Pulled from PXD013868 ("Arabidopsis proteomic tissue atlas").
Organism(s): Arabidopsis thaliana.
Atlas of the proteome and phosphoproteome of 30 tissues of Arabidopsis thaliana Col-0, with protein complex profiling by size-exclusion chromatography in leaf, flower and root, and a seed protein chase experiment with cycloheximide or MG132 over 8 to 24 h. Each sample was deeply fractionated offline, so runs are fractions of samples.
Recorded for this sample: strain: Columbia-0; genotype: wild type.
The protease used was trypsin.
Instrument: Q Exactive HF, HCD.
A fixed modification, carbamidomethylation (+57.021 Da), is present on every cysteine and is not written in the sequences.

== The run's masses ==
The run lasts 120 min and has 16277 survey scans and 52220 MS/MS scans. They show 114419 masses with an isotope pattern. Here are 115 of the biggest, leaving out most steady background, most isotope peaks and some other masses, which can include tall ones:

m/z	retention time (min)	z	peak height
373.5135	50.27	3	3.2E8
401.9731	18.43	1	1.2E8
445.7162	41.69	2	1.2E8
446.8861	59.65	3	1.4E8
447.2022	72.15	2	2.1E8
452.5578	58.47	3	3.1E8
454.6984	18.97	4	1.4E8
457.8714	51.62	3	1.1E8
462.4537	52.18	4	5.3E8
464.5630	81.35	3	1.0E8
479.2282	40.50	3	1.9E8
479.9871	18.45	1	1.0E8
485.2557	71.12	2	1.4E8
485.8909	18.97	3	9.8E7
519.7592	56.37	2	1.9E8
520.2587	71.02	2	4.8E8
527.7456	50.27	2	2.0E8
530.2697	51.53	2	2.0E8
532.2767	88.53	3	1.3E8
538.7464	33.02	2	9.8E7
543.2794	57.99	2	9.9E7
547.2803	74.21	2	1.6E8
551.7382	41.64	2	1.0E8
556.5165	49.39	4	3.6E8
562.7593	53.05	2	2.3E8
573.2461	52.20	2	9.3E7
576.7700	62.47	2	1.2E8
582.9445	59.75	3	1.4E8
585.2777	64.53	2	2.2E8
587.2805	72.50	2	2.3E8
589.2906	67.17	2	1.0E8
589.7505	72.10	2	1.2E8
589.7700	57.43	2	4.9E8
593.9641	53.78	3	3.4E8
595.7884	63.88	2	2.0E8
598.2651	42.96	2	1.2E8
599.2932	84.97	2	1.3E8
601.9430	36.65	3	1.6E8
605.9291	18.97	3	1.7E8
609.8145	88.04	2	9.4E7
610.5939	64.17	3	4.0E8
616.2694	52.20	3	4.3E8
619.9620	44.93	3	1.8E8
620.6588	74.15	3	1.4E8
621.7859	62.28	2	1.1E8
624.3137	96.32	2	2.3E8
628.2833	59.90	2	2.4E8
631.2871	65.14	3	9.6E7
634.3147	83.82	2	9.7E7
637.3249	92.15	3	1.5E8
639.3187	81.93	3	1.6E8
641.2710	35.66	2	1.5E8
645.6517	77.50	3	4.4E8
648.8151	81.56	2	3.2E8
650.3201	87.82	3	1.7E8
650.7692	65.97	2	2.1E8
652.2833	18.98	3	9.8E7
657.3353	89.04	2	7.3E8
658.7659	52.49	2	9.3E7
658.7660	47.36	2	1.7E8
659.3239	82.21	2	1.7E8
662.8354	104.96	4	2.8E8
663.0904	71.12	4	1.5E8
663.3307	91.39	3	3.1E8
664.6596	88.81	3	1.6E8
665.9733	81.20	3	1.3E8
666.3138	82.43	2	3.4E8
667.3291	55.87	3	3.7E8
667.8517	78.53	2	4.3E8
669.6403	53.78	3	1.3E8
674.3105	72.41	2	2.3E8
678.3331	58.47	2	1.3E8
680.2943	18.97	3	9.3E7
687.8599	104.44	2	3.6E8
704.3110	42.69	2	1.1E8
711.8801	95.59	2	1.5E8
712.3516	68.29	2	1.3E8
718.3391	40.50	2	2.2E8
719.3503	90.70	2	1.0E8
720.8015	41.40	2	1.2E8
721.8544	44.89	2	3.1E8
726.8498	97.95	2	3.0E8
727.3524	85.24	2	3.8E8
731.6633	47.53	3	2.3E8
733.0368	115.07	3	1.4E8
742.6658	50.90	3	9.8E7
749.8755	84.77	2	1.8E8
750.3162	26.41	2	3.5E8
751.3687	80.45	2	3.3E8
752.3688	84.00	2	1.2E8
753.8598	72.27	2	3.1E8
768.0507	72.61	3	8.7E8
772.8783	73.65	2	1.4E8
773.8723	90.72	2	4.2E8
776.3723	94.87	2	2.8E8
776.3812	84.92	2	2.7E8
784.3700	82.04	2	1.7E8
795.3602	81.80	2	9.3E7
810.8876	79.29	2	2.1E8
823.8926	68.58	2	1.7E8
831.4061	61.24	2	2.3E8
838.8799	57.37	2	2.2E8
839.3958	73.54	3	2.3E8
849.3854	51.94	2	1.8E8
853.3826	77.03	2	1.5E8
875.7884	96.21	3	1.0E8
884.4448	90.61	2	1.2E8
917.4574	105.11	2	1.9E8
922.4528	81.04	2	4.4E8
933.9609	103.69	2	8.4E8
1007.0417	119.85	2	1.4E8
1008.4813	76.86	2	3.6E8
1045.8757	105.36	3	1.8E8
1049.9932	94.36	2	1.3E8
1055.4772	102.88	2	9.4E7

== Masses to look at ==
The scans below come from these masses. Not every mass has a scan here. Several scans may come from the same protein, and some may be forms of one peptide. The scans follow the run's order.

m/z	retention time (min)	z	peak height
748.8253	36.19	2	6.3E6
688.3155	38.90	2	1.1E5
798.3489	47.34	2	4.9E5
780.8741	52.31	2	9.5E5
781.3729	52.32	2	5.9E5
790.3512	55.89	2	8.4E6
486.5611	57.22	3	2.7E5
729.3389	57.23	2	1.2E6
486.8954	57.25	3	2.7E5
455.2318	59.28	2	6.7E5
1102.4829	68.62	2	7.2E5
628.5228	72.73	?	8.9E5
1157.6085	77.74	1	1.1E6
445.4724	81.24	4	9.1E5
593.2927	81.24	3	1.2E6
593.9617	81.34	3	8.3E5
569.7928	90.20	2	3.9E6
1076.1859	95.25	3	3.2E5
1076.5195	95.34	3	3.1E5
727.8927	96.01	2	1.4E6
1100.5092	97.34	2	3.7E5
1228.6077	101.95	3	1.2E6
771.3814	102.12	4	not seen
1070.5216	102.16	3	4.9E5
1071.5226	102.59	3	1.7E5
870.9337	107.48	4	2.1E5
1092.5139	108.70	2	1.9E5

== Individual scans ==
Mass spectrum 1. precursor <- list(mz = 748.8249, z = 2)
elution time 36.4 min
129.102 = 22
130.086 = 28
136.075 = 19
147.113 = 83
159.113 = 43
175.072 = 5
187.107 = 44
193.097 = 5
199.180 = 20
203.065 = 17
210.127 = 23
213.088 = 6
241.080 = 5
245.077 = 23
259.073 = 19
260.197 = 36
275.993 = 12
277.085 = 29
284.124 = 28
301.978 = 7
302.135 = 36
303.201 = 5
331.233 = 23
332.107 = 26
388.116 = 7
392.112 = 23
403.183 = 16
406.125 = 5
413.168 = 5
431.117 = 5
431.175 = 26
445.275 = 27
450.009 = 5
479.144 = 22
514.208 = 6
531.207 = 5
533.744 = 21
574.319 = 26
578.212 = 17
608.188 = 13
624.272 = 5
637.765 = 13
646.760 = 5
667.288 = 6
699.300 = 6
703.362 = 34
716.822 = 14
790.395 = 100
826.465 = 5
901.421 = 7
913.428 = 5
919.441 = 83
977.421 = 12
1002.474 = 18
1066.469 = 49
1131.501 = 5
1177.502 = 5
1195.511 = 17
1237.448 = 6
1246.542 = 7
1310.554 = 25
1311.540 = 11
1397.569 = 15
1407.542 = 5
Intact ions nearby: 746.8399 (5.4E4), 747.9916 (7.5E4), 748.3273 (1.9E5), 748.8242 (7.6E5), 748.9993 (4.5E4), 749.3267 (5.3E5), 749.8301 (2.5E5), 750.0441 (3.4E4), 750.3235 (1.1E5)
Fragment annotation:
- y1, 147.113
- y2, 260.197
- y3, 331.233
- y4, 445.275
- y5, 574.319
- y6, 703.362
- y7, 790.395
- y8, 919.441
- y9, 1066.469
- y9^2, 533.744
- y10, 1195.511
- y11, 1310.554
- y12, 1397.569
- y12^2, 699.300
- b2, 187.107
- b3, 302.135
- b4, 431.175
- b5, 578.212
- b11, 1237.448
- y1-H2O, 129.102
- y1-NH3, 130.086
- y8-H2O, 901.421
- y9-CH4SO, 1002.474
- y10-H2O, 1177.502
- y11-CH4SO, 1246.542
- y11-H2O^2, 646.760
- y12-CH4SO^2, 667.288
- b3-H2O, 284.124
- b4-H2O, 413.168
- a2, 159.113
- a4, 403.183
- p-CH4SO^2, 716.822
- int(SD-CO), 175.072
- int(SD), 203.065
- int(DE), 245.077
- int(EM[+15.9949]-H2O), 259.073
- int(EM[+15.9949]), 277.085
- int(SDE), 332.107
- int(EM[+15.9949]E-H2O), 388.116
- int(DEM[+15.9949]), 392.112
- int(EM[+15.9949]E), 406.125
- int(SDEM[+15.9949]), 479.144
Candidate sequences:
#1 VSDEM[+15.9949]ESEENAIK, 0.99

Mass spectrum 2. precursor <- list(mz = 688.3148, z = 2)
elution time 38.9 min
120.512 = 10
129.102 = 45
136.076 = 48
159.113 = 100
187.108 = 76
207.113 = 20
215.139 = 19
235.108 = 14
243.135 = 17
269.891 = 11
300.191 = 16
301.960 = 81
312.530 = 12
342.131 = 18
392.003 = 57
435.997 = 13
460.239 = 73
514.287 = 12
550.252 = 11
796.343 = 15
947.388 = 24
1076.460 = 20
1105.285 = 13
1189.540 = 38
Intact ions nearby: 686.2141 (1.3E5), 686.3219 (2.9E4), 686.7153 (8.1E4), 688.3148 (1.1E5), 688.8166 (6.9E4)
Fragment annotation:
- y4, 460.239
- y8, 947.388
- b2, 187.108
- b3, 300.191
- a2, 159.113
- int(LE-CO), 215.139
- int(LE), 243.135
Candidate sequences:
#1 SVLENDEEPTKD, 0.90

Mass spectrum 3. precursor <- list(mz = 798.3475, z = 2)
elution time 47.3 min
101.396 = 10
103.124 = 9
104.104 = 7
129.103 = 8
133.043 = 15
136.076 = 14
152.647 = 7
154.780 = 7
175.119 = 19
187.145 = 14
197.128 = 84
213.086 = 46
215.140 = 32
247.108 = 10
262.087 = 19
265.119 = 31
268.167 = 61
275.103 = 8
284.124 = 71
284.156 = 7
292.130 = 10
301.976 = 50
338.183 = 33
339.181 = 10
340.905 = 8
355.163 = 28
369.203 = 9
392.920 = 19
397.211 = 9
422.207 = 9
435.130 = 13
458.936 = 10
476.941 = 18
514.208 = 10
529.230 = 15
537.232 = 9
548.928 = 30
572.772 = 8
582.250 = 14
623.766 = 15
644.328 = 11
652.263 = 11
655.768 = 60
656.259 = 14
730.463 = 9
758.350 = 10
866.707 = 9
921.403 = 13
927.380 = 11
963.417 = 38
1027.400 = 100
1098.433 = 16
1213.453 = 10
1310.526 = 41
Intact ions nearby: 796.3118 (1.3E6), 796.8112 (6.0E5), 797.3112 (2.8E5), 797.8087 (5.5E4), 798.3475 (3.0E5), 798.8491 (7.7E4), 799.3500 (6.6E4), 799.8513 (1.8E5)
Fragment annotation:
- y3, 422.207
- y4, 537.232
- y5, 652.263
- y8, 1027.400
- y8^2, 514.208
- y9, 1098.433
- y10, 1213.453
- y11, 1310.526
- y11^2, 655.768
- b2, 215.140
- y1-H2O, 129.103
- y11-CH4SO^2, 623.766
- b2-H2O, 197.128
- b3-H2O, 268.167
- a2, 187.145
- int(PD), 213.086
- int(APD), 284.124
- int(APDA), 355.163
- imm Y, 136.076
Candidate sequences:
#1 ITAPDAPYDDDQM[+15.9949]K, 0.99

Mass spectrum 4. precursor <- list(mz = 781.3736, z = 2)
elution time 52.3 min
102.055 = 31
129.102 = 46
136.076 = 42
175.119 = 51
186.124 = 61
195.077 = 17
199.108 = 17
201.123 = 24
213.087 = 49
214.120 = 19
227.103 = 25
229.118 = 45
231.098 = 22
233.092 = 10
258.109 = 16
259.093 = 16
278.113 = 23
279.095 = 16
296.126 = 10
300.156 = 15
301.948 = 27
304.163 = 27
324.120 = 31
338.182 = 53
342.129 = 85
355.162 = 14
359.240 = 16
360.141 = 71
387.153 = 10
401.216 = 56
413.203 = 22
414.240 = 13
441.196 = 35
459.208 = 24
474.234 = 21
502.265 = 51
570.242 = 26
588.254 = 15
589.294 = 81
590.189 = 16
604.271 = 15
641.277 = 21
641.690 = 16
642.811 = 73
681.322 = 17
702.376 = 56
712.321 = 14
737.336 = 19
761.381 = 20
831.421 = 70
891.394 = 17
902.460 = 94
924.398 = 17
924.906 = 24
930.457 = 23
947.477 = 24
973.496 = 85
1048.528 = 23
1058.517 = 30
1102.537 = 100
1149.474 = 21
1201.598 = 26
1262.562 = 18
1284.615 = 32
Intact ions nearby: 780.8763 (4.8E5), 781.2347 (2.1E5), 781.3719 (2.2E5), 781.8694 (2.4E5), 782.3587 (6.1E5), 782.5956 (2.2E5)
Fragment annotation:
- y1, 175.119
- y2, 304.163
- y3, 401.216
- y4, 502.265
- y5, 589.294
- y6, 702.376
- y7, 831.421
- y8, 902.460
- y9, 973.496
- y10, 1102.537
- y11, 1201.598
- b2, 231.098
- b3, 360.141
- b4, 459.208
- b5, 588.254
- b2-H2O, 213.087
- b3-H2O, 342.129
- b4-H2O, 441.196
- b5-H2O, 570.242
- b6-H2O, 641.277
- b7-H2O, 712.321
- a1, 102.055
- int(TP), 199.108
- int(IS), 201.123
- int(PE), 227.103
- int(EV), 229.118
- int(VEA), 300.156
Candidate sequences:
#1 ETEVEAAEISTPER via the M+1 peak, 0.99

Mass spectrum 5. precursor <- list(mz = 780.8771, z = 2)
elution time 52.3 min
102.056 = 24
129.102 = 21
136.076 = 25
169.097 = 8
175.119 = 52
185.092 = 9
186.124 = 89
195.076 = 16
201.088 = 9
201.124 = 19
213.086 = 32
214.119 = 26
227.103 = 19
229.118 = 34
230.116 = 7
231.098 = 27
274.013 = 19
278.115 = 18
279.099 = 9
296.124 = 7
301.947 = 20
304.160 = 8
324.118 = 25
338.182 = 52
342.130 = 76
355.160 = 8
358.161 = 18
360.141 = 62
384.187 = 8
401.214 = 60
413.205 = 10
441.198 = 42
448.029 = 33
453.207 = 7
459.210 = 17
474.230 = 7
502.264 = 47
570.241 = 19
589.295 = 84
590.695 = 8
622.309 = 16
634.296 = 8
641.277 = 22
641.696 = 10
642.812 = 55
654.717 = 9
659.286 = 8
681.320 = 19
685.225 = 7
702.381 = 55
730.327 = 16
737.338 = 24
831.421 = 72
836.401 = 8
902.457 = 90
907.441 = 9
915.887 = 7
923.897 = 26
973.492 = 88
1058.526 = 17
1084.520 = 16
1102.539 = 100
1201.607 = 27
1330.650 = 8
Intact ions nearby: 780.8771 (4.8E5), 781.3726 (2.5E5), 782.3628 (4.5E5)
Fragment annotation:
- y1, 175.119
- y2, 304.160
- y3, 401.214
- y4, 502.264
- y5, 589.295
- y6, 702.381
- y7, 831.421
- y8, 902.457
- y9, 973.492
- y10, 1102.539
- y11, 1201.607
- y12, 1330.650
- b2, 231.098
- b3, 360.141
- b4, 459.210
- b6, 659.286
- b7, 730.327
- y3-NH3, 384.187
- y10-H2O, 1084.520
- b2-H2O, 213.086
- b3-H2O, 342.130
- b4-H2O, 441.198
- b5-H2O, 570.241
- b6-H2O, 641.277
- a1, 102.056
- int(EA), 201.088
- int(IS), 201.124
- int(PE), 227.103
- int(EV), 229.118
- int(EVE), 358.161
Candidate sequences:
#1 ETEVEAAEISTPER, 0.99

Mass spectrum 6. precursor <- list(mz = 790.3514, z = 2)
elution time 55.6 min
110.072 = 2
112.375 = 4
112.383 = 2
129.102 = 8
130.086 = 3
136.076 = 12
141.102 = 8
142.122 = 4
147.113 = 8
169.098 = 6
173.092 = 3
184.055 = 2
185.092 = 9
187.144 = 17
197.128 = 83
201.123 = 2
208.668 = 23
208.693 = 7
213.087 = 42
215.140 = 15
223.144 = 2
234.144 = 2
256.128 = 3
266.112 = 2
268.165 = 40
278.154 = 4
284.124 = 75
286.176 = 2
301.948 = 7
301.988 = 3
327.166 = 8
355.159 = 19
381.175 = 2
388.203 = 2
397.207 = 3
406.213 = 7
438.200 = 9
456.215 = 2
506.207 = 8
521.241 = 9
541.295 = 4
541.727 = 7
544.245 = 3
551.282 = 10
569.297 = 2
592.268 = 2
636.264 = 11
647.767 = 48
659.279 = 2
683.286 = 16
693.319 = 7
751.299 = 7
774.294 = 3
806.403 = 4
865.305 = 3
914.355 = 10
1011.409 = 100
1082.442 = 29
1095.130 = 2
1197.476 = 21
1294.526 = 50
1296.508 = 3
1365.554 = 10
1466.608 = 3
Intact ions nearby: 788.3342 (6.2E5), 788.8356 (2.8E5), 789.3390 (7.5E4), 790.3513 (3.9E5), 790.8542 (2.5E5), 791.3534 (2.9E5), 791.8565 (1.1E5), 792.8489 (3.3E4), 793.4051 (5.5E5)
Against scan 3, the neutral mass is about 15.99 Da lighter. Shared peaks include scan 3's b2. Shifted by that mass, divided by the ion's charge: scan 3's y3 to 406.213, y4 to 521.241, y5 to 636.264, y8 to 1011.409, y8^2 to 506.207.
Fragment annotation:
- y1, 147.113
- y2, 278.154
- y3, 406.213
- y4, 521.241
- y5, 636.264
- y6, 751.299
- y7, 914.355
- y8, 1011.409
- y8^2, 506.207
- y9, 1082.442
- y9^2, 541.727
- y10, 1197.476
- y11, 1294.526
- y11^2, 647.767
- y12, 1365.554
- y12^2, 683.286
- y13, 1466.608
- b2, 215.140
- b3, 286.176
- b6, 569.297
- y1-H2O, 129.102
- y1-NH3, 130.086
- y3-H2O, 388.203
- b2-H2O, 197.128
- b3-H2O, 268.165
- b6-H2O, 551.282
- a2, 187.144
- a6, 541.295
- int(AP-CO), 141.102
- int(AP), 169.098
- int(TA), 173.092
- int(PD-CO), 185.092
- int(PD), 213.087
- int(APD), 284.124
- int(APDA), 355.159
- int(PDAP), 381.175
- imm Y, 136.076
Candidate sequences:
#1 ITAPDAPYDDDQMK, 0.99

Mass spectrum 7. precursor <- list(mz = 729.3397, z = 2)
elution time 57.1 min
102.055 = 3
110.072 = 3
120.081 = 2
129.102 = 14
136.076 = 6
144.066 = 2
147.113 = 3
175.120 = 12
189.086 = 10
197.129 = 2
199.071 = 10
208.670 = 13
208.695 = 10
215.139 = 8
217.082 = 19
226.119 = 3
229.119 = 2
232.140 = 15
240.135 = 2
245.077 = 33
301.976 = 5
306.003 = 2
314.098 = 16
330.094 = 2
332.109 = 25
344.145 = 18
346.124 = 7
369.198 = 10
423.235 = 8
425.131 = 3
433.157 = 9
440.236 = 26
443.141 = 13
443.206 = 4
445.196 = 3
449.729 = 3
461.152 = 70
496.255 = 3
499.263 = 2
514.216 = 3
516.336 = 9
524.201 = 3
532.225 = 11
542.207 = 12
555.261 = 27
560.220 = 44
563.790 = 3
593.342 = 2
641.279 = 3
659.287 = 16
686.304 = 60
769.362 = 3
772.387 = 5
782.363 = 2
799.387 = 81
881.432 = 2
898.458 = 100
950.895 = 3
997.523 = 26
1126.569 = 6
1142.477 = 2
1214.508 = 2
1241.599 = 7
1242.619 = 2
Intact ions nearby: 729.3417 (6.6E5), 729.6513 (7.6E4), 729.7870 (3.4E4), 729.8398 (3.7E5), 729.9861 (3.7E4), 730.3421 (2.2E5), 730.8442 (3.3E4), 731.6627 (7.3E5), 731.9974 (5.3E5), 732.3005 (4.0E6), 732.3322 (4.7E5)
Fragment annotation:
- y1, 175.120
- y2, 232.140
- y3, 369.198
- y4, 440.236
- y5, 555.261
- y6, 686.304
- y7, 799.387
- y8, 898.458
- y8^2, 449.729
- y9, 997.523
- y9^2, 499.263
- y10, 1126.569
- y10^2, 563.790
- y11, 1241.599
- b2, 217.082
- b3, 332.109
- b4, 461.152
- b5, 560.220
- b6, 659.287
- y7-NH3, 782.363
- y8-NH3, 881.432
- b2-H2O, 199.071
- b3-H2O, 314.098
- b4-H2O, 443.141
- b5-H2O, 542.207
- b6-H2O, 641.279
- a2, 189.086
- a4, 433.157
- a5, 532.225
- int(EV), 229.119
- int(DE), 245.077
- int(DEV), 344.145
- int(TDE), 346.124
- int(TDEV), 445.196
- imm E, 102.055
- imm H, 110.072
Candidate sequences:
#1 DTDEVVLMDAHGR, 0.99

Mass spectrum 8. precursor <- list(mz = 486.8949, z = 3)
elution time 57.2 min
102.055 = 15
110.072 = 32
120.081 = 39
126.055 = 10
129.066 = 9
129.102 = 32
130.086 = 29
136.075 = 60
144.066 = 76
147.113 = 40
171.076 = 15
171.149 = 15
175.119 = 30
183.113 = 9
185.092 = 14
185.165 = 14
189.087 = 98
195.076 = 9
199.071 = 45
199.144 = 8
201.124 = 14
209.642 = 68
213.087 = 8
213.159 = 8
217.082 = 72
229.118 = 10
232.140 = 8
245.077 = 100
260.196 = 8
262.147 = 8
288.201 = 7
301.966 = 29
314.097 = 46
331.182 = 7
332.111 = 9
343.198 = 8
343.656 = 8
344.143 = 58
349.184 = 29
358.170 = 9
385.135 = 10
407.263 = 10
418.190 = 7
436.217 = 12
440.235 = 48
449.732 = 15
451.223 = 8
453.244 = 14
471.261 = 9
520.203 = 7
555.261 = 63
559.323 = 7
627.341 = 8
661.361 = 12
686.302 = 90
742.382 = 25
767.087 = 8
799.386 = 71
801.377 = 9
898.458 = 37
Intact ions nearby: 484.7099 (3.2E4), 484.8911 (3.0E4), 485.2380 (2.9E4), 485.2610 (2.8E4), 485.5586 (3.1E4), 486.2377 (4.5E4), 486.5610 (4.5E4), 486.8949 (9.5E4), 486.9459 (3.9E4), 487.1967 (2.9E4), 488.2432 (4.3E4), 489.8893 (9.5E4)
Fragment annotation:
- y1, 175.119
- y2, 232.140
- y4, 440.235
- y5, 555.261
- y6, 686.302
- y6^2, 343.656
- y7, 799.386
- y8, 898.458
- y8^2, 449.732
- b2, 217.082
- b3, 332.111
- b2-H2O, 199.071
- b3-H2O, 314.097
- a2, 189.087
- int(VV-CO), 171.149
- int(VL-CO), 185.165
- int(VV), 199.144
- int(EV-CO), 201.124
- int(VL), 213.159
- int(EV), 229.118
- int(DE), 245.077
- int(DEV), 344.143
- imm E, 102.055
- imm H, 110.072
Candidate sequences:
#1 DTDEVVLMDAHGR via the M+1 peak, 0.99

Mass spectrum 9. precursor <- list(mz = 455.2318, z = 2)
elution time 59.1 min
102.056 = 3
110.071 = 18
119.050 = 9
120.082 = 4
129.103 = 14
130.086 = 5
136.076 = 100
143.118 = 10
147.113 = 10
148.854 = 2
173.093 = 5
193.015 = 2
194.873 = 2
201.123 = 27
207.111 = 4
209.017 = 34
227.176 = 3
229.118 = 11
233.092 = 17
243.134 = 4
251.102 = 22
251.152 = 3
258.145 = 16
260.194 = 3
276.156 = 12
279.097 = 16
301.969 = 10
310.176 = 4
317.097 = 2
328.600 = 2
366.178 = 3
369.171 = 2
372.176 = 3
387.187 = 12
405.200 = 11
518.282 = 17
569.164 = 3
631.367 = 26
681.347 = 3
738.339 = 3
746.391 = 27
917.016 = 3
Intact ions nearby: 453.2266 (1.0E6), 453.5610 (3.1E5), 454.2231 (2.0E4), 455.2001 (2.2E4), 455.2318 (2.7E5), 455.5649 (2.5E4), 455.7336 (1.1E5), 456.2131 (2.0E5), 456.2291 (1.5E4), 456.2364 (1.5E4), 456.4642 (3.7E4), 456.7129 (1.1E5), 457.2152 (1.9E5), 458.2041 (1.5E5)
Fragment annotation:
- y1, 147.113
- y2, 276.156
- y3, 405.200
- y4, 518.282
- y5, 631.367
- y6, 746.391
- b2, 279.097
- y1-H2O, 129.103
- y1-NH3, 130.086
- y2-H2O, 258.145
- y3-H2O, 387.187
- a2, 251.102
- int(DL-CO), 201.123
- int(LL), 227.176
- int(DL), 229.118
- int(LE), 243.134
- int(LEE), 372.176
- imm E, 102.056
- imm Y, 136.076
Candidate sequences:
#1 YDLLEEK, 0.99

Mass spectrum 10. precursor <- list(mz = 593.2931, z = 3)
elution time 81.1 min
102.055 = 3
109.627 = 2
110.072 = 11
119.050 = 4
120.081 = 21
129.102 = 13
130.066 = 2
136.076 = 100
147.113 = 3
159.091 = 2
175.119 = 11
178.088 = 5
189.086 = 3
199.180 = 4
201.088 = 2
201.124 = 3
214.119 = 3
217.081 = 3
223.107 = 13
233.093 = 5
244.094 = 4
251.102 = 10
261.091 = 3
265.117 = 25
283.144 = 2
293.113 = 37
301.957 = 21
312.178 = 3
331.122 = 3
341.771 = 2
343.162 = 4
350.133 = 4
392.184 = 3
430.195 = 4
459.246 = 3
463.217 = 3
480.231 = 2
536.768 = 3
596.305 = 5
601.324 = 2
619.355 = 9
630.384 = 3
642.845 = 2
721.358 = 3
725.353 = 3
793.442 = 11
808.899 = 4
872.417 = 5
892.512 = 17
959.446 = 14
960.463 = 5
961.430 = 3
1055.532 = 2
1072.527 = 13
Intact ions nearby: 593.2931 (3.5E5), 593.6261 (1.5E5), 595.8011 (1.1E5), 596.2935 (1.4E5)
Fragment annotation:
- y1, 175.119
- y2, 312.178
- y3, 459.246
- y4, 596.305
- y5, 725.353
- y6, 872.417
- y7, 959.446
- y7^2, 480.231
- y8, 1072.527
- y8^2, 536.768
- y10^2, 642.845
- b2, 251.102
- b2-H2O, 233.093
- a2, 223.107
- int(SE-CO), 189.086
- int(LS), 201.124
- int(NV), 214.119
- int(SE), 217.081
- int(EN), 244.094
- int(SEN), 331.122
- int(ENV), 343.162
- int(SENV), 430.195
- imm E, 102.055
- imm H, 110.072
- imm F, 120.081
- imm Y, 136.076
Candidate sequences:
#1 YSENVILSFEHFHR, 0.99
Probably co-isolated: YEVYADLLAK [z=2] - y1 147.113, b2 293.113, b3 392.184, y6 630.384, y7 793.442, y8 892.512

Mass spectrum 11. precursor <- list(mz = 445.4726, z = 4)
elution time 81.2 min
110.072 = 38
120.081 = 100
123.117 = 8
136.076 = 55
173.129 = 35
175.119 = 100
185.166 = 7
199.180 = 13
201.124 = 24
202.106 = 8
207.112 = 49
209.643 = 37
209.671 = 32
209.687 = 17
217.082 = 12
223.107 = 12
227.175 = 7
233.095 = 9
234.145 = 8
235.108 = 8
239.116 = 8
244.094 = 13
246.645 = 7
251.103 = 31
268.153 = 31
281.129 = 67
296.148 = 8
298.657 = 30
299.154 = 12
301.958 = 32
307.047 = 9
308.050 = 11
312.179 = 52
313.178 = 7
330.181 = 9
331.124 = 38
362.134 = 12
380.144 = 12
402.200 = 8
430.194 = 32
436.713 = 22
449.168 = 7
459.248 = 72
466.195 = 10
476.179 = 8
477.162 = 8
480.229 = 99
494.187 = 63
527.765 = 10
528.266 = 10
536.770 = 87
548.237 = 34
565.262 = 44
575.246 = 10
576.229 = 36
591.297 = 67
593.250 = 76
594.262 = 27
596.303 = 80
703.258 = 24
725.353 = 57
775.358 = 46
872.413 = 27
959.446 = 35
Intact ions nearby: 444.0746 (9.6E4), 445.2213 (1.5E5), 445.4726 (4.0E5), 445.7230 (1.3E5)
Fragment annotation:
- y1, 175.119
- y2, 312.179
- y3, 459.248
- y4, 596.303
- y4^2, 298.657
- y5, 725.353
- y6, 872.413
- y6^2, 436.713
- y7, 959.446
- y7^2, 480.229
- y8^2, 536.770
- b2, 251.103
- b3, 380.144
- b4, 494.187
- b5, 593.250
- y8-H2O^2, 527.765
- y8-NH3^2, 528.266
- b2-H2O, 233.095
- b3-H2O, 362.134
- b4-H2O, 476.179
- b4-NH3, 477.162
- b5-H2O, 575.246
- b5-NH3, 576.229
- a2, 223.107
- a4, 466.195
- a5, 565.262
- int(LS-CO), 173.129
- int(IL-CO), 199.180
- int(LS), 201.124
- int(SF-CO), 207.112
- int(SE), 217.082
- int(IL), 227.175
- int(SF), 235.108
- int(EN), 244.094
- int(SEN), 331.124
- int(SENV), 430.194
- imm H, 110.072
- imm F, 120.081
- imm Y, 136.076
Candidate sequences:
#1 YSENVILSFEHFHR via the M+1 peak, 0.99

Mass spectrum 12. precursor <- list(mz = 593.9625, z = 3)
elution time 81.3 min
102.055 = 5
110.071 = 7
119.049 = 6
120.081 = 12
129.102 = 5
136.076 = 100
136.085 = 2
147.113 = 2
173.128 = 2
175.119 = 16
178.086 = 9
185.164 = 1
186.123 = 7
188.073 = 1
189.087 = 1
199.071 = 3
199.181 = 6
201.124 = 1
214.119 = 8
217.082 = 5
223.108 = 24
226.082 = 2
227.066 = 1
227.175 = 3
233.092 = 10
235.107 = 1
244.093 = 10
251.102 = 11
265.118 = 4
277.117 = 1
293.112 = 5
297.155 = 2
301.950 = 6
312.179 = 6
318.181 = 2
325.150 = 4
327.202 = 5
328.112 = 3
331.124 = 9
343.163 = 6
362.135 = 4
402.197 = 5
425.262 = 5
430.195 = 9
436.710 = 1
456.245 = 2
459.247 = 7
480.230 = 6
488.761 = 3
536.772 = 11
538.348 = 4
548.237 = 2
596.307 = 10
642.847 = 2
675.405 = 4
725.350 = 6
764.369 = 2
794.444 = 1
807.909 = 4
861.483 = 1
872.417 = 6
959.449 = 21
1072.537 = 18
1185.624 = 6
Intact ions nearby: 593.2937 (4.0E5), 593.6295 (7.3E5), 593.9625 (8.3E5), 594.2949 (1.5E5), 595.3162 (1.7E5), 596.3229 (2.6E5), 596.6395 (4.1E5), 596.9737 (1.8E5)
Fragment annotation:
- y1, 175.119
- y2, 312.179
- y3, 459.247
- y4, 596.307
- y5, 725.350
- y6, 872.417
- y6^2, 436.710
- y7, 959.449
- y7^2, 480.230
- y8, 1072.537
- y8^2, 536.772
- y9, 1185.624
- y10^2, 642.847
- y13^2, 807.909
- b2, 251.102
- b2-H2O, 233.092
- b3-H2O, 362.135
- a2, 223.108
- int(LS-CO), 173.128
- int(NV-CO), 186.123
- int(SE-CO), 189.087
- int(SE-H2O), 199.071
- int(IL-CO), 199.181
- int(LS), 201.124
- int(NV), 214.119
- int(SE), 217.082
- int(EN-H2O), 226.082
- int(IL), 227.175
- int(SF), 235.107
- int(EN), 244.093
- int(FE), 277.117
- int(ENV-H2O), 325.150
- int(NVI), 327.202
- int(SEN), 331.124
- int(ENV), 343.163
- int(SENV), 430.195
- int(ENVI), 456.245
- imm E, 102.055
- imm H, 110.071
- imm F, 120.081
- imm Y, 136.076
Candidate sequences:
#1 YSENVILSFEHFHR via the M+2 peak, 0.99

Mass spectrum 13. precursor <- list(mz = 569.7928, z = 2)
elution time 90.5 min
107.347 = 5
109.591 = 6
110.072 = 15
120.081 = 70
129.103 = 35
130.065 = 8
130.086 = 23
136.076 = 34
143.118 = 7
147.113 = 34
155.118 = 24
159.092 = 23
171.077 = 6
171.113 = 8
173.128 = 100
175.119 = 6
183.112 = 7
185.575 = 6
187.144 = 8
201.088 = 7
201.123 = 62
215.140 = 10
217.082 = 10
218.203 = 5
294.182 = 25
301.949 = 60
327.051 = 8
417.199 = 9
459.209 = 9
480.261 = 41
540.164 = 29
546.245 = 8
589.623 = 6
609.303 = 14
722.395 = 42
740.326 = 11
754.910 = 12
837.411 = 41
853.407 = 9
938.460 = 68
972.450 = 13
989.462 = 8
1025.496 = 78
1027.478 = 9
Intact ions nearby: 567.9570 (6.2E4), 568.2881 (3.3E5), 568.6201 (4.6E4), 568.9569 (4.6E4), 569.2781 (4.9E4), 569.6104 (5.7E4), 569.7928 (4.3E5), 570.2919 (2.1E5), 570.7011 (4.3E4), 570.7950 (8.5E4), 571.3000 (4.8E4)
Fragment annotation:
- y1, 147.113
- y2, 294.182
- y3, 480.261
- y4, 609.303
- y5, 722.395
- y6, 837.411
- y7, 938.460
- y8, 1025.496
- b2, 201.123
- b4, 417.199
- y1-H2O, 129.103
- y1-NH3, 130.086
- b2-H2O, 183.112
- a2, 173.128
- int(TD), 217.082
- int(TDLE), 459.209
- imm F, 120.081
- imm W, 159.092
Candidate sequences:
#1 LSTDLEWFK, 0.99

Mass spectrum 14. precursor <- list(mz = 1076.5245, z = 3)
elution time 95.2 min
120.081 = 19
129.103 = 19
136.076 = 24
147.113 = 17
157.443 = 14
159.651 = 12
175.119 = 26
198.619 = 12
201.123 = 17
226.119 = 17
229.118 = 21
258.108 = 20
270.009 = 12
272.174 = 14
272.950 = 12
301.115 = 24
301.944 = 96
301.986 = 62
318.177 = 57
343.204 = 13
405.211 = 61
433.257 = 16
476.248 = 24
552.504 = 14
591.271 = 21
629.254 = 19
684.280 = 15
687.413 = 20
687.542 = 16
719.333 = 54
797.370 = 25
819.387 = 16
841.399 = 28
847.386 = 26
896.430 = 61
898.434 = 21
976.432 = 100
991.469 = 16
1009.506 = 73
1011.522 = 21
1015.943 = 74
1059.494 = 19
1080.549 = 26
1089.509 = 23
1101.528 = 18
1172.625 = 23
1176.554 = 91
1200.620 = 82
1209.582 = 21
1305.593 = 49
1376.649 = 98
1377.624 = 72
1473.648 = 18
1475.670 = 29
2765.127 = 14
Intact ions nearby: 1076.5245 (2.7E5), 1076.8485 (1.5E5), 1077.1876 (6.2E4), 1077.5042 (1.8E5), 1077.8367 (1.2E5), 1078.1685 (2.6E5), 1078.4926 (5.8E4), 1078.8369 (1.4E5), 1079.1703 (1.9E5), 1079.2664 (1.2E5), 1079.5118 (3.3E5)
Fragment annotation:
- y1, 147.113
- y3, 318.177
- y4, 405.211
- y5, 476.248
- y6, 591.271
- y7, 719.333
- y8, 847.386
- y9, 976.432
- y10, 1089.509
- y11, 1176.554
- y12, 1305.593
- y13, 1376.649
- y14, 1475.670
- b3, 301.115
- b6, 684.280
- b7, 797.370
- b8, 896.430
- b9, 1009.506
- b10, 1080.549
- b11, 1209.582
- b16^2, 819.387
- y1-H2O, 129.103
- b14-NH3, 1377.624
- int(SI), 201.123
- int(DL), 229.118
- int(EQ), 258.108
Candidate sequences:
#1 ENGHM[+15.9949]VIVIAEGAGQDLVAESIEQQDASGNK via the M+2 peak, 0.98

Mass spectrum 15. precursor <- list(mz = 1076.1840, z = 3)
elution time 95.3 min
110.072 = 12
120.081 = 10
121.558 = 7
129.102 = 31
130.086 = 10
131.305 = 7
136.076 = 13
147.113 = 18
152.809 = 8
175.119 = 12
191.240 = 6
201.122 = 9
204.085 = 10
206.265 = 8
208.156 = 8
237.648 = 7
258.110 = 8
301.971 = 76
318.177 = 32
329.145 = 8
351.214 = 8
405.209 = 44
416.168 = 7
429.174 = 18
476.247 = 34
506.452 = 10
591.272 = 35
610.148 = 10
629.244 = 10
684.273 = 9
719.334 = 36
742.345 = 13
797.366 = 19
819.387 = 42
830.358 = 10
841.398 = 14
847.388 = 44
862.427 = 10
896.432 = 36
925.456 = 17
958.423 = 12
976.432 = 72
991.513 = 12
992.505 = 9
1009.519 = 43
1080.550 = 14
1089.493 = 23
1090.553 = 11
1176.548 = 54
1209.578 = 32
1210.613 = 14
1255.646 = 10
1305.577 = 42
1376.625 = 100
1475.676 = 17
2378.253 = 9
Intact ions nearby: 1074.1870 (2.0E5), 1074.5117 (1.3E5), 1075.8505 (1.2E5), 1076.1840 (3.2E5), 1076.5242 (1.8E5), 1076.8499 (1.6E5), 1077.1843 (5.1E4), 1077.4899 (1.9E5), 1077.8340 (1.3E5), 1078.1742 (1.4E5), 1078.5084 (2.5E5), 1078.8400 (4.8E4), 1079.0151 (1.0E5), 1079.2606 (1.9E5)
Fragment annotation:
- y1, 147.113
- y3, 318.177
- y4, 405.209
- y5, 476.247
- y6, 591.272
- y7, 719.334
- y8, 847.388
- y9, 976.432
- y11, 1176.548
- y12, 1305.577
- y13, 1376.625
- y14, 1475.676
- b6, 684.273
- b7, 797.366
- b8, 896.432
- b9, 1009.519
- b10, 1080.550
- b11, 1209.578
- b16^2, 819.387
- b18^2, 925.456
- y1-H2O, 129.102
- y1-NH3, 130.086
- y8-NH3, 830.358
- y9-H2O, 958.423
- b9-H2O, 991.513
- int(SI), 201.122
- int(EQ), 258.110
- int(AEGA), 329.145
- imm H, 110.072
Candidate sequences:
#1 ENGHM[+15.9949]VIVIAEGAGQDLVAESIEQQDASGNK via the M+1 peak, 0.99

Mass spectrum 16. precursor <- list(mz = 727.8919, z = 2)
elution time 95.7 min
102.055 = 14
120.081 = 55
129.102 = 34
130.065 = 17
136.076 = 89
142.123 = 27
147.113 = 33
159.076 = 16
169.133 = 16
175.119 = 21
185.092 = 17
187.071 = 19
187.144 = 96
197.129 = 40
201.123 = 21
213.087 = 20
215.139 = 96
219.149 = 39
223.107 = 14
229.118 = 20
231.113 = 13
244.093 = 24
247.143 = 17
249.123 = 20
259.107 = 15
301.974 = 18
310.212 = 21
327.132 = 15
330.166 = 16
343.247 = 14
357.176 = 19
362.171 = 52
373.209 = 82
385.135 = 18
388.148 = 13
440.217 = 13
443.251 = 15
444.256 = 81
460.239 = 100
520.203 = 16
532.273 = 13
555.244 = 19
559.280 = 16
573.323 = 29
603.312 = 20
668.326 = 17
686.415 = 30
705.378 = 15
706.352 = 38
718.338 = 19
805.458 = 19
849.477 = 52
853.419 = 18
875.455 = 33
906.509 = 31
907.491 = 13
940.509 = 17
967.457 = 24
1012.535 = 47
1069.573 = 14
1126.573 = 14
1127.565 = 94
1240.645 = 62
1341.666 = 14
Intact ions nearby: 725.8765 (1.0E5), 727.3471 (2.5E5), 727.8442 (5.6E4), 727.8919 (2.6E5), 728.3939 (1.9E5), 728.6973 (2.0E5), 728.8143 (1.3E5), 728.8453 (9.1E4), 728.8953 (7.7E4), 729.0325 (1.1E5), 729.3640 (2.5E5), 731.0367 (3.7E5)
Fragment annotation:
- y1, 147.113
- y3, 373.209
- y4, 460.239
- y5, 573.323
- y6, 686.415
- y7, 849.477
- y8, 1012.535
- y9, 1127.565
- y10, 1240.645
- b2, 215.139
- b4, 443.251
- y1-H2O, 129.102
- b2-H2O, 197.129
- b3-H2O, 310.212
- a2, 187.144
- int(SP), 185.092
- int(LS), 201.123
- int(ID), 229.118
- int(YY), 327.132
- int(TID), 330.166
- int(YYL), 440.217
- int(IDYY), 555.244
- imm E, 102.055
- imm Y, 136.076
Candidate sequences:
#1 LTIDYYLLSPEK, 0.99
Probably co-isolated: DPDGYTFELIQR [z=2] - y1 175.119, b2 213.087, b4 385.135, y6 805.458, y7 906.509, y8 1069.573

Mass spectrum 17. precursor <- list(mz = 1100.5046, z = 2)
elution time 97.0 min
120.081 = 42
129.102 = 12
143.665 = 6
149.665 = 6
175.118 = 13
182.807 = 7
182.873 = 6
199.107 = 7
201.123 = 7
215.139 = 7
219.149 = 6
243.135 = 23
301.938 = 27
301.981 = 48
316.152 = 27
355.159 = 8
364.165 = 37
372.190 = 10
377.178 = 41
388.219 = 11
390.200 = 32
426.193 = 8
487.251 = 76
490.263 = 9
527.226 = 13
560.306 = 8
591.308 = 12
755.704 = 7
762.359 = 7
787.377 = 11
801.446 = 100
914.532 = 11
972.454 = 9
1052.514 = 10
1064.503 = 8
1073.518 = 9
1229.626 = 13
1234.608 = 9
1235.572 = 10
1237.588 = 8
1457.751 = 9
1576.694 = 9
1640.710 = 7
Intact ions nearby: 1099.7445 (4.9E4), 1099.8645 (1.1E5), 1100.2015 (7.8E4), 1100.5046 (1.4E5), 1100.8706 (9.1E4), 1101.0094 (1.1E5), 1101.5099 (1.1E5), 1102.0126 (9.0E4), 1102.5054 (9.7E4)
Fragment annotation:
- y3, 364.165
- y4, 527.226
- y6, 787.377
- y8, 972.454
- y9, 1073.518
- y14, 1640.710
- b2, 243.135
- b3, 390.200
- b5, 560.306
- y1-H2O, 129.102
- b3-H2O, 372.190
- a2, 215.139
- imm F, 120.081
Candidate sequences:
#1 ELFVAAEGM[+15.9949]YTGQFLYCGK, 0.90

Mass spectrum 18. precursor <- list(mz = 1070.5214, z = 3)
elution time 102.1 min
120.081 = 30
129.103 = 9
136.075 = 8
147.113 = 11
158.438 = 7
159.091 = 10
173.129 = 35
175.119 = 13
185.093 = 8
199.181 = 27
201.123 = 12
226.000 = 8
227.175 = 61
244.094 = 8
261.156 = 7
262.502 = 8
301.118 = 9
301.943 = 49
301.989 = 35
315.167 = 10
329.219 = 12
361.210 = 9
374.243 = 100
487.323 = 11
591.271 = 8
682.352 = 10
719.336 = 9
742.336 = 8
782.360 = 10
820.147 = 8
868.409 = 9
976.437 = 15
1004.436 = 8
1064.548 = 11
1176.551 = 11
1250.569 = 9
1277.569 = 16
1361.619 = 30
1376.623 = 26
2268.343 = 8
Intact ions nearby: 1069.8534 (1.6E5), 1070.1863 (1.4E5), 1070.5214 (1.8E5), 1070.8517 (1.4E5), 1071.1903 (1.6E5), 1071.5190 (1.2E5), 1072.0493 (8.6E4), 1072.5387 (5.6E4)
Fragment annotation:
- y1, 147.113
- y2, 261.156
- y6, 591.271
- y7, 719.336
- y9, 976.437
- y11, 1176.551
- y13, 1376.623
- b2, 244.094
- b3, 301.118
- b10, 1064.548
- y1-H2O, 129.103
Candidate sequences:
#1 ENGHMVIVIAEGAGQDLVAESIEQQDASGNK, 0.90

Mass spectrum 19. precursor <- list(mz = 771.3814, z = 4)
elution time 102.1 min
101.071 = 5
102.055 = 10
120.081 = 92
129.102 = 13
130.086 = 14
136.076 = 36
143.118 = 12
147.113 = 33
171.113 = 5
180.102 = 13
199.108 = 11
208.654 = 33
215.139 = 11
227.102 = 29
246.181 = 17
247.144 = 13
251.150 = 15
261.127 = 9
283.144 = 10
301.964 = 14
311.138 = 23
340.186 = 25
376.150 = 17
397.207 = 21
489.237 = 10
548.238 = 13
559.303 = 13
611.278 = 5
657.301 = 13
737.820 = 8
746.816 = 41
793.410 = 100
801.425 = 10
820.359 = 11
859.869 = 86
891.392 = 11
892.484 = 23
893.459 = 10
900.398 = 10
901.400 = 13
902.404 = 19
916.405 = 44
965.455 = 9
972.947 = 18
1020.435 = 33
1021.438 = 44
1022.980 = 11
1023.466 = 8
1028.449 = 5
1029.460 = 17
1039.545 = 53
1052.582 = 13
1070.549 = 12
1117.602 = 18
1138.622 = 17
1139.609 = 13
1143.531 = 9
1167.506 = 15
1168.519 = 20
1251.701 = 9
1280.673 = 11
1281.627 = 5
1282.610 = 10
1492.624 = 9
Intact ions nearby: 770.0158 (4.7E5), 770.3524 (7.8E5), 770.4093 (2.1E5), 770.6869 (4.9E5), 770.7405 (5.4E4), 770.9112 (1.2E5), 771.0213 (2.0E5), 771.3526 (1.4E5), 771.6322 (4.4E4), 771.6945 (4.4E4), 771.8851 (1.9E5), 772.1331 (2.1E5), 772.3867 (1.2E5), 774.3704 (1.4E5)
Fragment annotation:
- y1, 147.113
- y2, 246.181
- y7, 793.410
- y7^2, 397.207
- y8, 892.484
- y9, 1039.545
- y10, 1138.622
- y11, 1251.701
- b2, 251.150
- b6, 611.278
- b14, 1492.624
- b14^2, 746.816
- b16^2, 859.869
- b17^2, 916.405
- b18^2, 972.947
- y1-H2O, 129.102
- y1-NH3, 130.086
- b14-H2O^2, 737.820
- int(PE-CO), 199.108
- int(PE), 227.102
- int(VF), 247.144
- int(PEL), 340.186
- int(PFTSD), 548.238
- imm E, 102.055
- imm F, 120.081
Candidate sequences:
#1 LHSSGEHLESNEGDPELLVFVPFTSDVK, 0.90
Probably co-isolated: RANGEEYAEFLQEFM[+15.9949]CAVK [z=3] - b7 820.359, b8 891.392, y7 900.398, b9 1020.435, y8 1028.449, b10 1167.506

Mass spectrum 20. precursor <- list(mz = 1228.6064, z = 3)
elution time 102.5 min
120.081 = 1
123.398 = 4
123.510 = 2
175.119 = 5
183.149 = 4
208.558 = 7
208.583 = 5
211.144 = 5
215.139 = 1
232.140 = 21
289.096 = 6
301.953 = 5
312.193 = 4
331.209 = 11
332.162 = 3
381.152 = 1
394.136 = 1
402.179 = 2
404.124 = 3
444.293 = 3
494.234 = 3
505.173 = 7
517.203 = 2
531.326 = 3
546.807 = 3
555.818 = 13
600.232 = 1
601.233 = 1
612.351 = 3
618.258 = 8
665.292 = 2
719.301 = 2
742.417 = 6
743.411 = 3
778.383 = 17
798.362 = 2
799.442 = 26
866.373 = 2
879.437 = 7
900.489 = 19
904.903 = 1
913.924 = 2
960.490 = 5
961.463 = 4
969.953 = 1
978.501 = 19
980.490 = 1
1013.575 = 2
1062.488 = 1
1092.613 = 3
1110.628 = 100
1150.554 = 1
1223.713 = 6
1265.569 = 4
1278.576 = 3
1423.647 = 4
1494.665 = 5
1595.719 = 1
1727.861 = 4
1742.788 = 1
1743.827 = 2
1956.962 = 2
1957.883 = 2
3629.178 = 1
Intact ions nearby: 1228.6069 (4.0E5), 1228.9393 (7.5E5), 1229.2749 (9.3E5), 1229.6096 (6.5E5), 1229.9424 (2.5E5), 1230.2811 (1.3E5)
Fragment annotation:
- y1, 175.119
- y2, 232.140
- y3, 331.209
- y4, 444.293
- y5, 531.326
- y7, 742.417
- y8, 799.442
- y9, 900.489
- y10, 1013.575
- y11, 1110.628
- y11^2, 555.818
- y12, 1223.713
- y12^2, 612.351
- y16, 1727.861
- b4, 381.152
- b5, 494.234
- b7, 665.292
- b8, 778.383
- b9, 879.437
- b10, 978.501
- b12, 1150.554
- b13, 1265.569
- b15, 1423.647
- b16, 1494.665
- b17, 1595.719
- b17^2, 798.362
- b18, 1742.788
- y11-H2O, 1092.613
- y11-H2O^2, 546.807
- b10-H2O, 960.490
- b10-NH3, 961.463
- b19-NH3^2, 913.924
- b20-H2O^2, 969.953
- b25-H2O^2, 1278.576
- int(IP-CO), 183.149
- int(IP), 211.144
- int(IT), 215.139
- int(CQ), 289.096
- int(PLT), 312.193
- int(CQI), 402.179
- int(DCQ), 404.124
- int(TDCQ), 505.173
- imm F, 120.081
Candidate sequences:
#1 HAGDLGNITVGDDGTATFTITDCQIPLTGPNSIVGR, 0.99

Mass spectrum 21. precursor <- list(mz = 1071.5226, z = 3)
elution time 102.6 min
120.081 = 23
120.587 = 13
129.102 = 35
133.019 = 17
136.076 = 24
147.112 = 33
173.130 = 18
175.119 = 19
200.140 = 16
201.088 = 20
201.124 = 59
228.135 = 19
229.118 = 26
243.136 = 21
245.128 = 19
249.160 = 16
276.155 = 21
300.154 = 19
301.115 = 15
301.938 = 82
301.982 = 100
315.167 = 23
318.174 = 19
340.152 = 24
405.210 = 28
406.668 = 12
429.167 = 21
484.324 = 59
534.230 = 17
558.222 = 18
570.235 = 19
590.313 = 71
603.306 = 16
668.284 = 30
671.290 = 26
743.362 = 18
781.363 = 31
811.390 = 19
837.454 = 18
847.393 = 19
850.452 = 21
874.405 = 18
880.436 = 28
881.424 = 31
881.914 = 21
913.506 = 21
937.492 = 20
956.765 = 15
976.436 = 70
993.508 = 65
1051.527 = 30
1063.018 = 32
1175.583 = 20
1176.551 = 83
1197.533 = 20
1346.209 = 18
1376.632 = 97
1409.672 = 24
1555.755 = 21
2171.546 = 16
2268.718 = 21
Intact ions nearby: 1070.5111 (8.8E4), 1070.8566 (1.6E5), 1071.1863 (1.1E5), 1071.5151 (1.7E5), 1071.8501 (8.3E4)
Fragment annotation:
- y1, 147.112
- y3, 318.174
- y4, 405.210
- y8, 847.393
- y9, 976.436
- y11, 1176.551
- y13, 1376.632
- b3, 301.115
- b6, 668.284
- b7, 781.363
- b8, 880.436
- b16^2, 811.390
- y1-H2O, 129.102
- b11-H2O, 1175.583
- int(VAE), 300.154
Candidate sequences:
#1 ENGHMVIVIAEGAGQDLVAESIEQQDASGNK via the M+3 peak, 0.90

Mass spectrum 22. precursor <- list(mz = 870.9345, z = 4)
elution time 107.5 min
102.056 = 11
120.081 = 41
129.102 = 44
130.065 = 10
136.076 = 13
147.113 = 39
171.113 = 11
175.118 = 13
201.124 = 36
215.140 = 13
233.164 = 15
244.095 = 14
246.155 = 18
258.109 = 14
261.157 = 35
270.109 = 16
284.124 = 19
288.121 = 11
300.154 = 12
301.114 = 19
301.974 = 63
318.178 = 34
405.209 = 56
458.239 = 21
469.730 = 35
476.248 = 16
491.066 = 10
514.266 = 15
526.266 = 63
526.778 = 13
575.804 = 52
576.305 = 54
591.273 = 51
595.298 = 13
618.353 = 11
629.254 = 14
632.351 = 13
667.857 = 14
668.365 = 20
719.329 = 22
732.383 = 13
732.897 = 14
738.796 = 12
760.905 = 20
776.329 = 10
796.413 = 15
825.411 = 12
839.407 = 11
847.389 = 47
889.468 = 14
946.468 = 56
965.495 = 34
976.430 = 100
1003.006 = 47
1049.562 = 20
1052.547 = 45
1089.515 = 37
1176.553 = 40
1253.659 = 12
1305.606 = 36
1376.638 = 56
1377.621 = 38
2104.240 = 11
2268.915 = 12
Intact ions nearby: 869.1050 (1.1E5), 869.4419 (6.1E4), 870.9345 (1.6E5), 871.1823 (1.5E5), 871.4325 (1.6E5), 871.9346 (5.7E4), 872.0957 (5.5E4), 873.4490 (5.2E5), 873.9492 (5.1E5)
Fragment annotation:
- y1, 147.113
- y2, 261.157
- y3, 318.178
- y4, 405.209
- y5, 476.248
- y6, 591.273
- y7, 719.329
- y8, 847.389
- y9, 976.430
- y10, 1089.515
- y11, 1176.553
- y12, 1305.606
- y13, 1376.638
- b4, 514.266
- b8^2, 469.730
- b9^2, 526.266
- b10^2, 575.804
- b11^2, 632.351
- b12^2, 667.857
- b13^2, 732.383
- b14^2, 760.905
- b15^2, 796.413
- b18^2, 946.468
- b19^2, 1003.006
- b20^2, 1052.547
- y1-H2O, 129.102
- y5-H2O, 458.239
- int(VA), 171.113
- int(SI), 201.124
- int(QD), 244.095
- int(EQ), 258.109
- int(AES-H2O), 270.109
- int(AES), 288.121
- int(VAE), 300.154
- int(GQD), 301.114
- imm E, 102.056
- b10^2+i, 576.305
- b12^2+i, 668.365
Candidate sequences:
#1 LREN[+0.9840]GHMVIVIAEGAGQDLVAESIEQQDASGNK via the M+1 peak, 0.90

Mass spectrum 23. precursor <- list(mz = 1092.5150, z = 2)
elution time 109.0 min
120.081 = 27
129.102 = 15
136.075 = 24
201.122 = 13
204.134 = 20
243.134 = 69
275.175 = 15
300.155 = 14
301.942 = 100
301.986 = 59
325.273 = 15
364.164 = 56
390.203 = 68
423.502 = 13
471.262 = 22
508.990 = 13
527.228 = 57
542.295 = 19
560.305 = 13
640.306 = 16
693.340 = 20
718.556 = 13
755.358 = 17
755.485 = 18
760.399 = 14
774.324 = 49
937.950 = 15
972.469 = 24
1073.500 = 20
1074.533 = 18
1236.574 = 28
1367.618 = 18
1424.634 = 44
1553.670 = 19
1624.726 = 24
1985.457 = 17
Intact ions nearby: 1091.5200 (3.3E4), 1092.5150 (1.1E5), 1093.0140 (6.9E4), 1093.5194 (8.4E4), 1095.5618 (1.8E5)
Against scan 17, the neutral mass is about 15.98 Da lighter. Recurring here: scan 17's b2, b3, b5, y3, y4, y8 and y9. Moved by the same mass: that scan's y14 to 1624.726.
Fragment annotation:
- y2, 204.134
- y3, 364.164
- y4, 527.228
- y5, 640.306
- y8, 972.469
- y9, 1073.500
- y10, 1236.574
- y11, 1367.618
- y12, 1424.634
- y13, 1553.670
- y14, 1624.726
- b2, 243.134
- b3, 390.203
- b5, 560.305
- b7, 760.399
- y1-H2O, 129.102
- b4-H2O, 471.262
- b5-H2O, 542.295
- imm F, 120.081
- imm Y, 136.075
Candidate sequences:
#1 ELFVAAEGMYTGQFLYCGK, 0.99

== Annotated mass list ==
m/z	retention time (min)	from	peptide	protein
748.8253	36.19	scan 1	VSDEM[+15.9949]ESEENAIK	hypothetical protein (A0A7G2E7P8)
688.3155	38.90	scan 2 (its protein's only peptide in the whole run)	SVLENDEEPTKD	N-alpha-acetyltransferase 40 (F4IAQ4) (rests on one peptide)
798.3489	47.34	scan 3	ITAPDAPYDDDQM[+15.9949]K	PDS5C
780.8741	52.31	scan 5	ETEVEAAEISTPER	a variant or close relative of PDS5C
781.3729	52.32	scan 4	ETEVEAAEISTPER via the M+1 peak	a variant or close relative of PDS5C
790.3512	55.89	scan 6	ITAPDAPYDDDQMK	PDS5C
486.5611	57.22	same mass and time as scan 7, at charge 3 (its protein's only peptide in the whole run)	DTDEVVLMDAHGR	At1g80120 (rests on one peptide)
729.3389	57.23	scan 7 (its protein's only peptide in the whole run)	DTDEVVLMDAHGR	At1g80120 (rests on one peptide)
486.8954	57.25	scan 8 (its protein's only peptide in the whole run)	DTDEVVLMDAHGR via the M+1 peak	At1g80120 (rests on one peptide)
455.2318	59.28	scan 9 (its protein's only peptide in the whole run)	YDLLEEK	XLG1 (rests on one peptide)
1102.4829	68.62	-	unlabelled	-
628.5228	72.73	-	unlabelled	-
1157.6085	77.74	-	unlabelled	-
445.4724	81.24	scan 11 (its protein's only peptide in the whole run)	YSENVILSFEHFHR via the M+1 peak	CHX8 (rests on one peptide)
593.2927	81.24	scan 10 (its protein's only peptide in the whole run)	YSENVILSFEHFHR	CHX8 (rests on one peptide)
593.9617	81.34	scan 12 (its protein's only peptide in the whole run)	YSENVILSFEHFHR via the M+2 peak	CHX8 (rests on one peptide)
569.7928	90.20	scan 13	LSTDLEWFK	HO1
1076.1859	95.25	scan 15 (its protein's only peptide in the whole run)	ENGHM[+15.9949]VIVIAEGAGQDLVAESIEQQDASGNK via the M+1 peak	PFK6 (rests on one peptide)
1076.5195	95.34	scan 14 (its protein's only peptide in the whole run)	ENGHM[+15.9949]VIVIAEGAGQDLVAESIEQQDASGNK via the M+2 peak	PFK6 (rests on one peptide)
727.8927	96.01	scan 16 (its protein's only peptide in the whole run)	LTIDYYLLSPEK	GAUT1 (rests on one peptide)
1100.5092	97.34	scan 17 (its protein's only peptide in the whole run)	ELFVAAEGM[+15.9949]YTGQFLYCGK	RPL8A (or a close relative) (rests on one peptide)
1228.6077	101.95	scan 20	HAGDLGNITVGDDGTATFTITDCQIPLTGPNSIVGR	CSD1
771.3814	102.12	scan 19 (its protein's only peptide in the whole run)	LHSSGEHLESNEGDPELLVFVPFTSDVK	PITH domain-containing protein (A0A178VUE6) (rests on one peptide)
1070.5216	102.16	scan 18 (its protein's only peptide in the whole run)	ENGHMVIVIAEGAGQDLVAESIEQQDASGNK	PFK6 (rests on one peptide)
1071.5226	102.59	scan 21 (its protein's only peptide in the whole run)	ENGHMVIVIAEGAGQDLVAESIEQQDASGNK via the M+3 peak	PFK6 (rests on one peptide)
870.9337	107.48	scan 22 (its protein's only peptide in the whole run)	LREN[+0.9840]GHMVIVIAEGAGQDLVAESIEQQDASGNK via the M+1 peak	PFK6 (rests on one peptide)
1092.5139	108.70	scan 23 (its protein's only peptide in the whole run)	ELFVAAEGMYTGQFLYCGK	RPL8A (or a close relative) (rests on one peptide)

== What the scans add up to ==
- Scans 3, 4, 5 and 6: 2 peptides of Sister chromatid cohesion protein PDS5 homolog C (PDS5C, Q8GUP3) or of its close relatives.
- Scans 14, 15, 18, 21 and 22: 2 peptides of ATP-dependent 6-phosphofructokinase 6 (PFK6, Q9M076). These scans cover residues 308-340 of its 462 residues.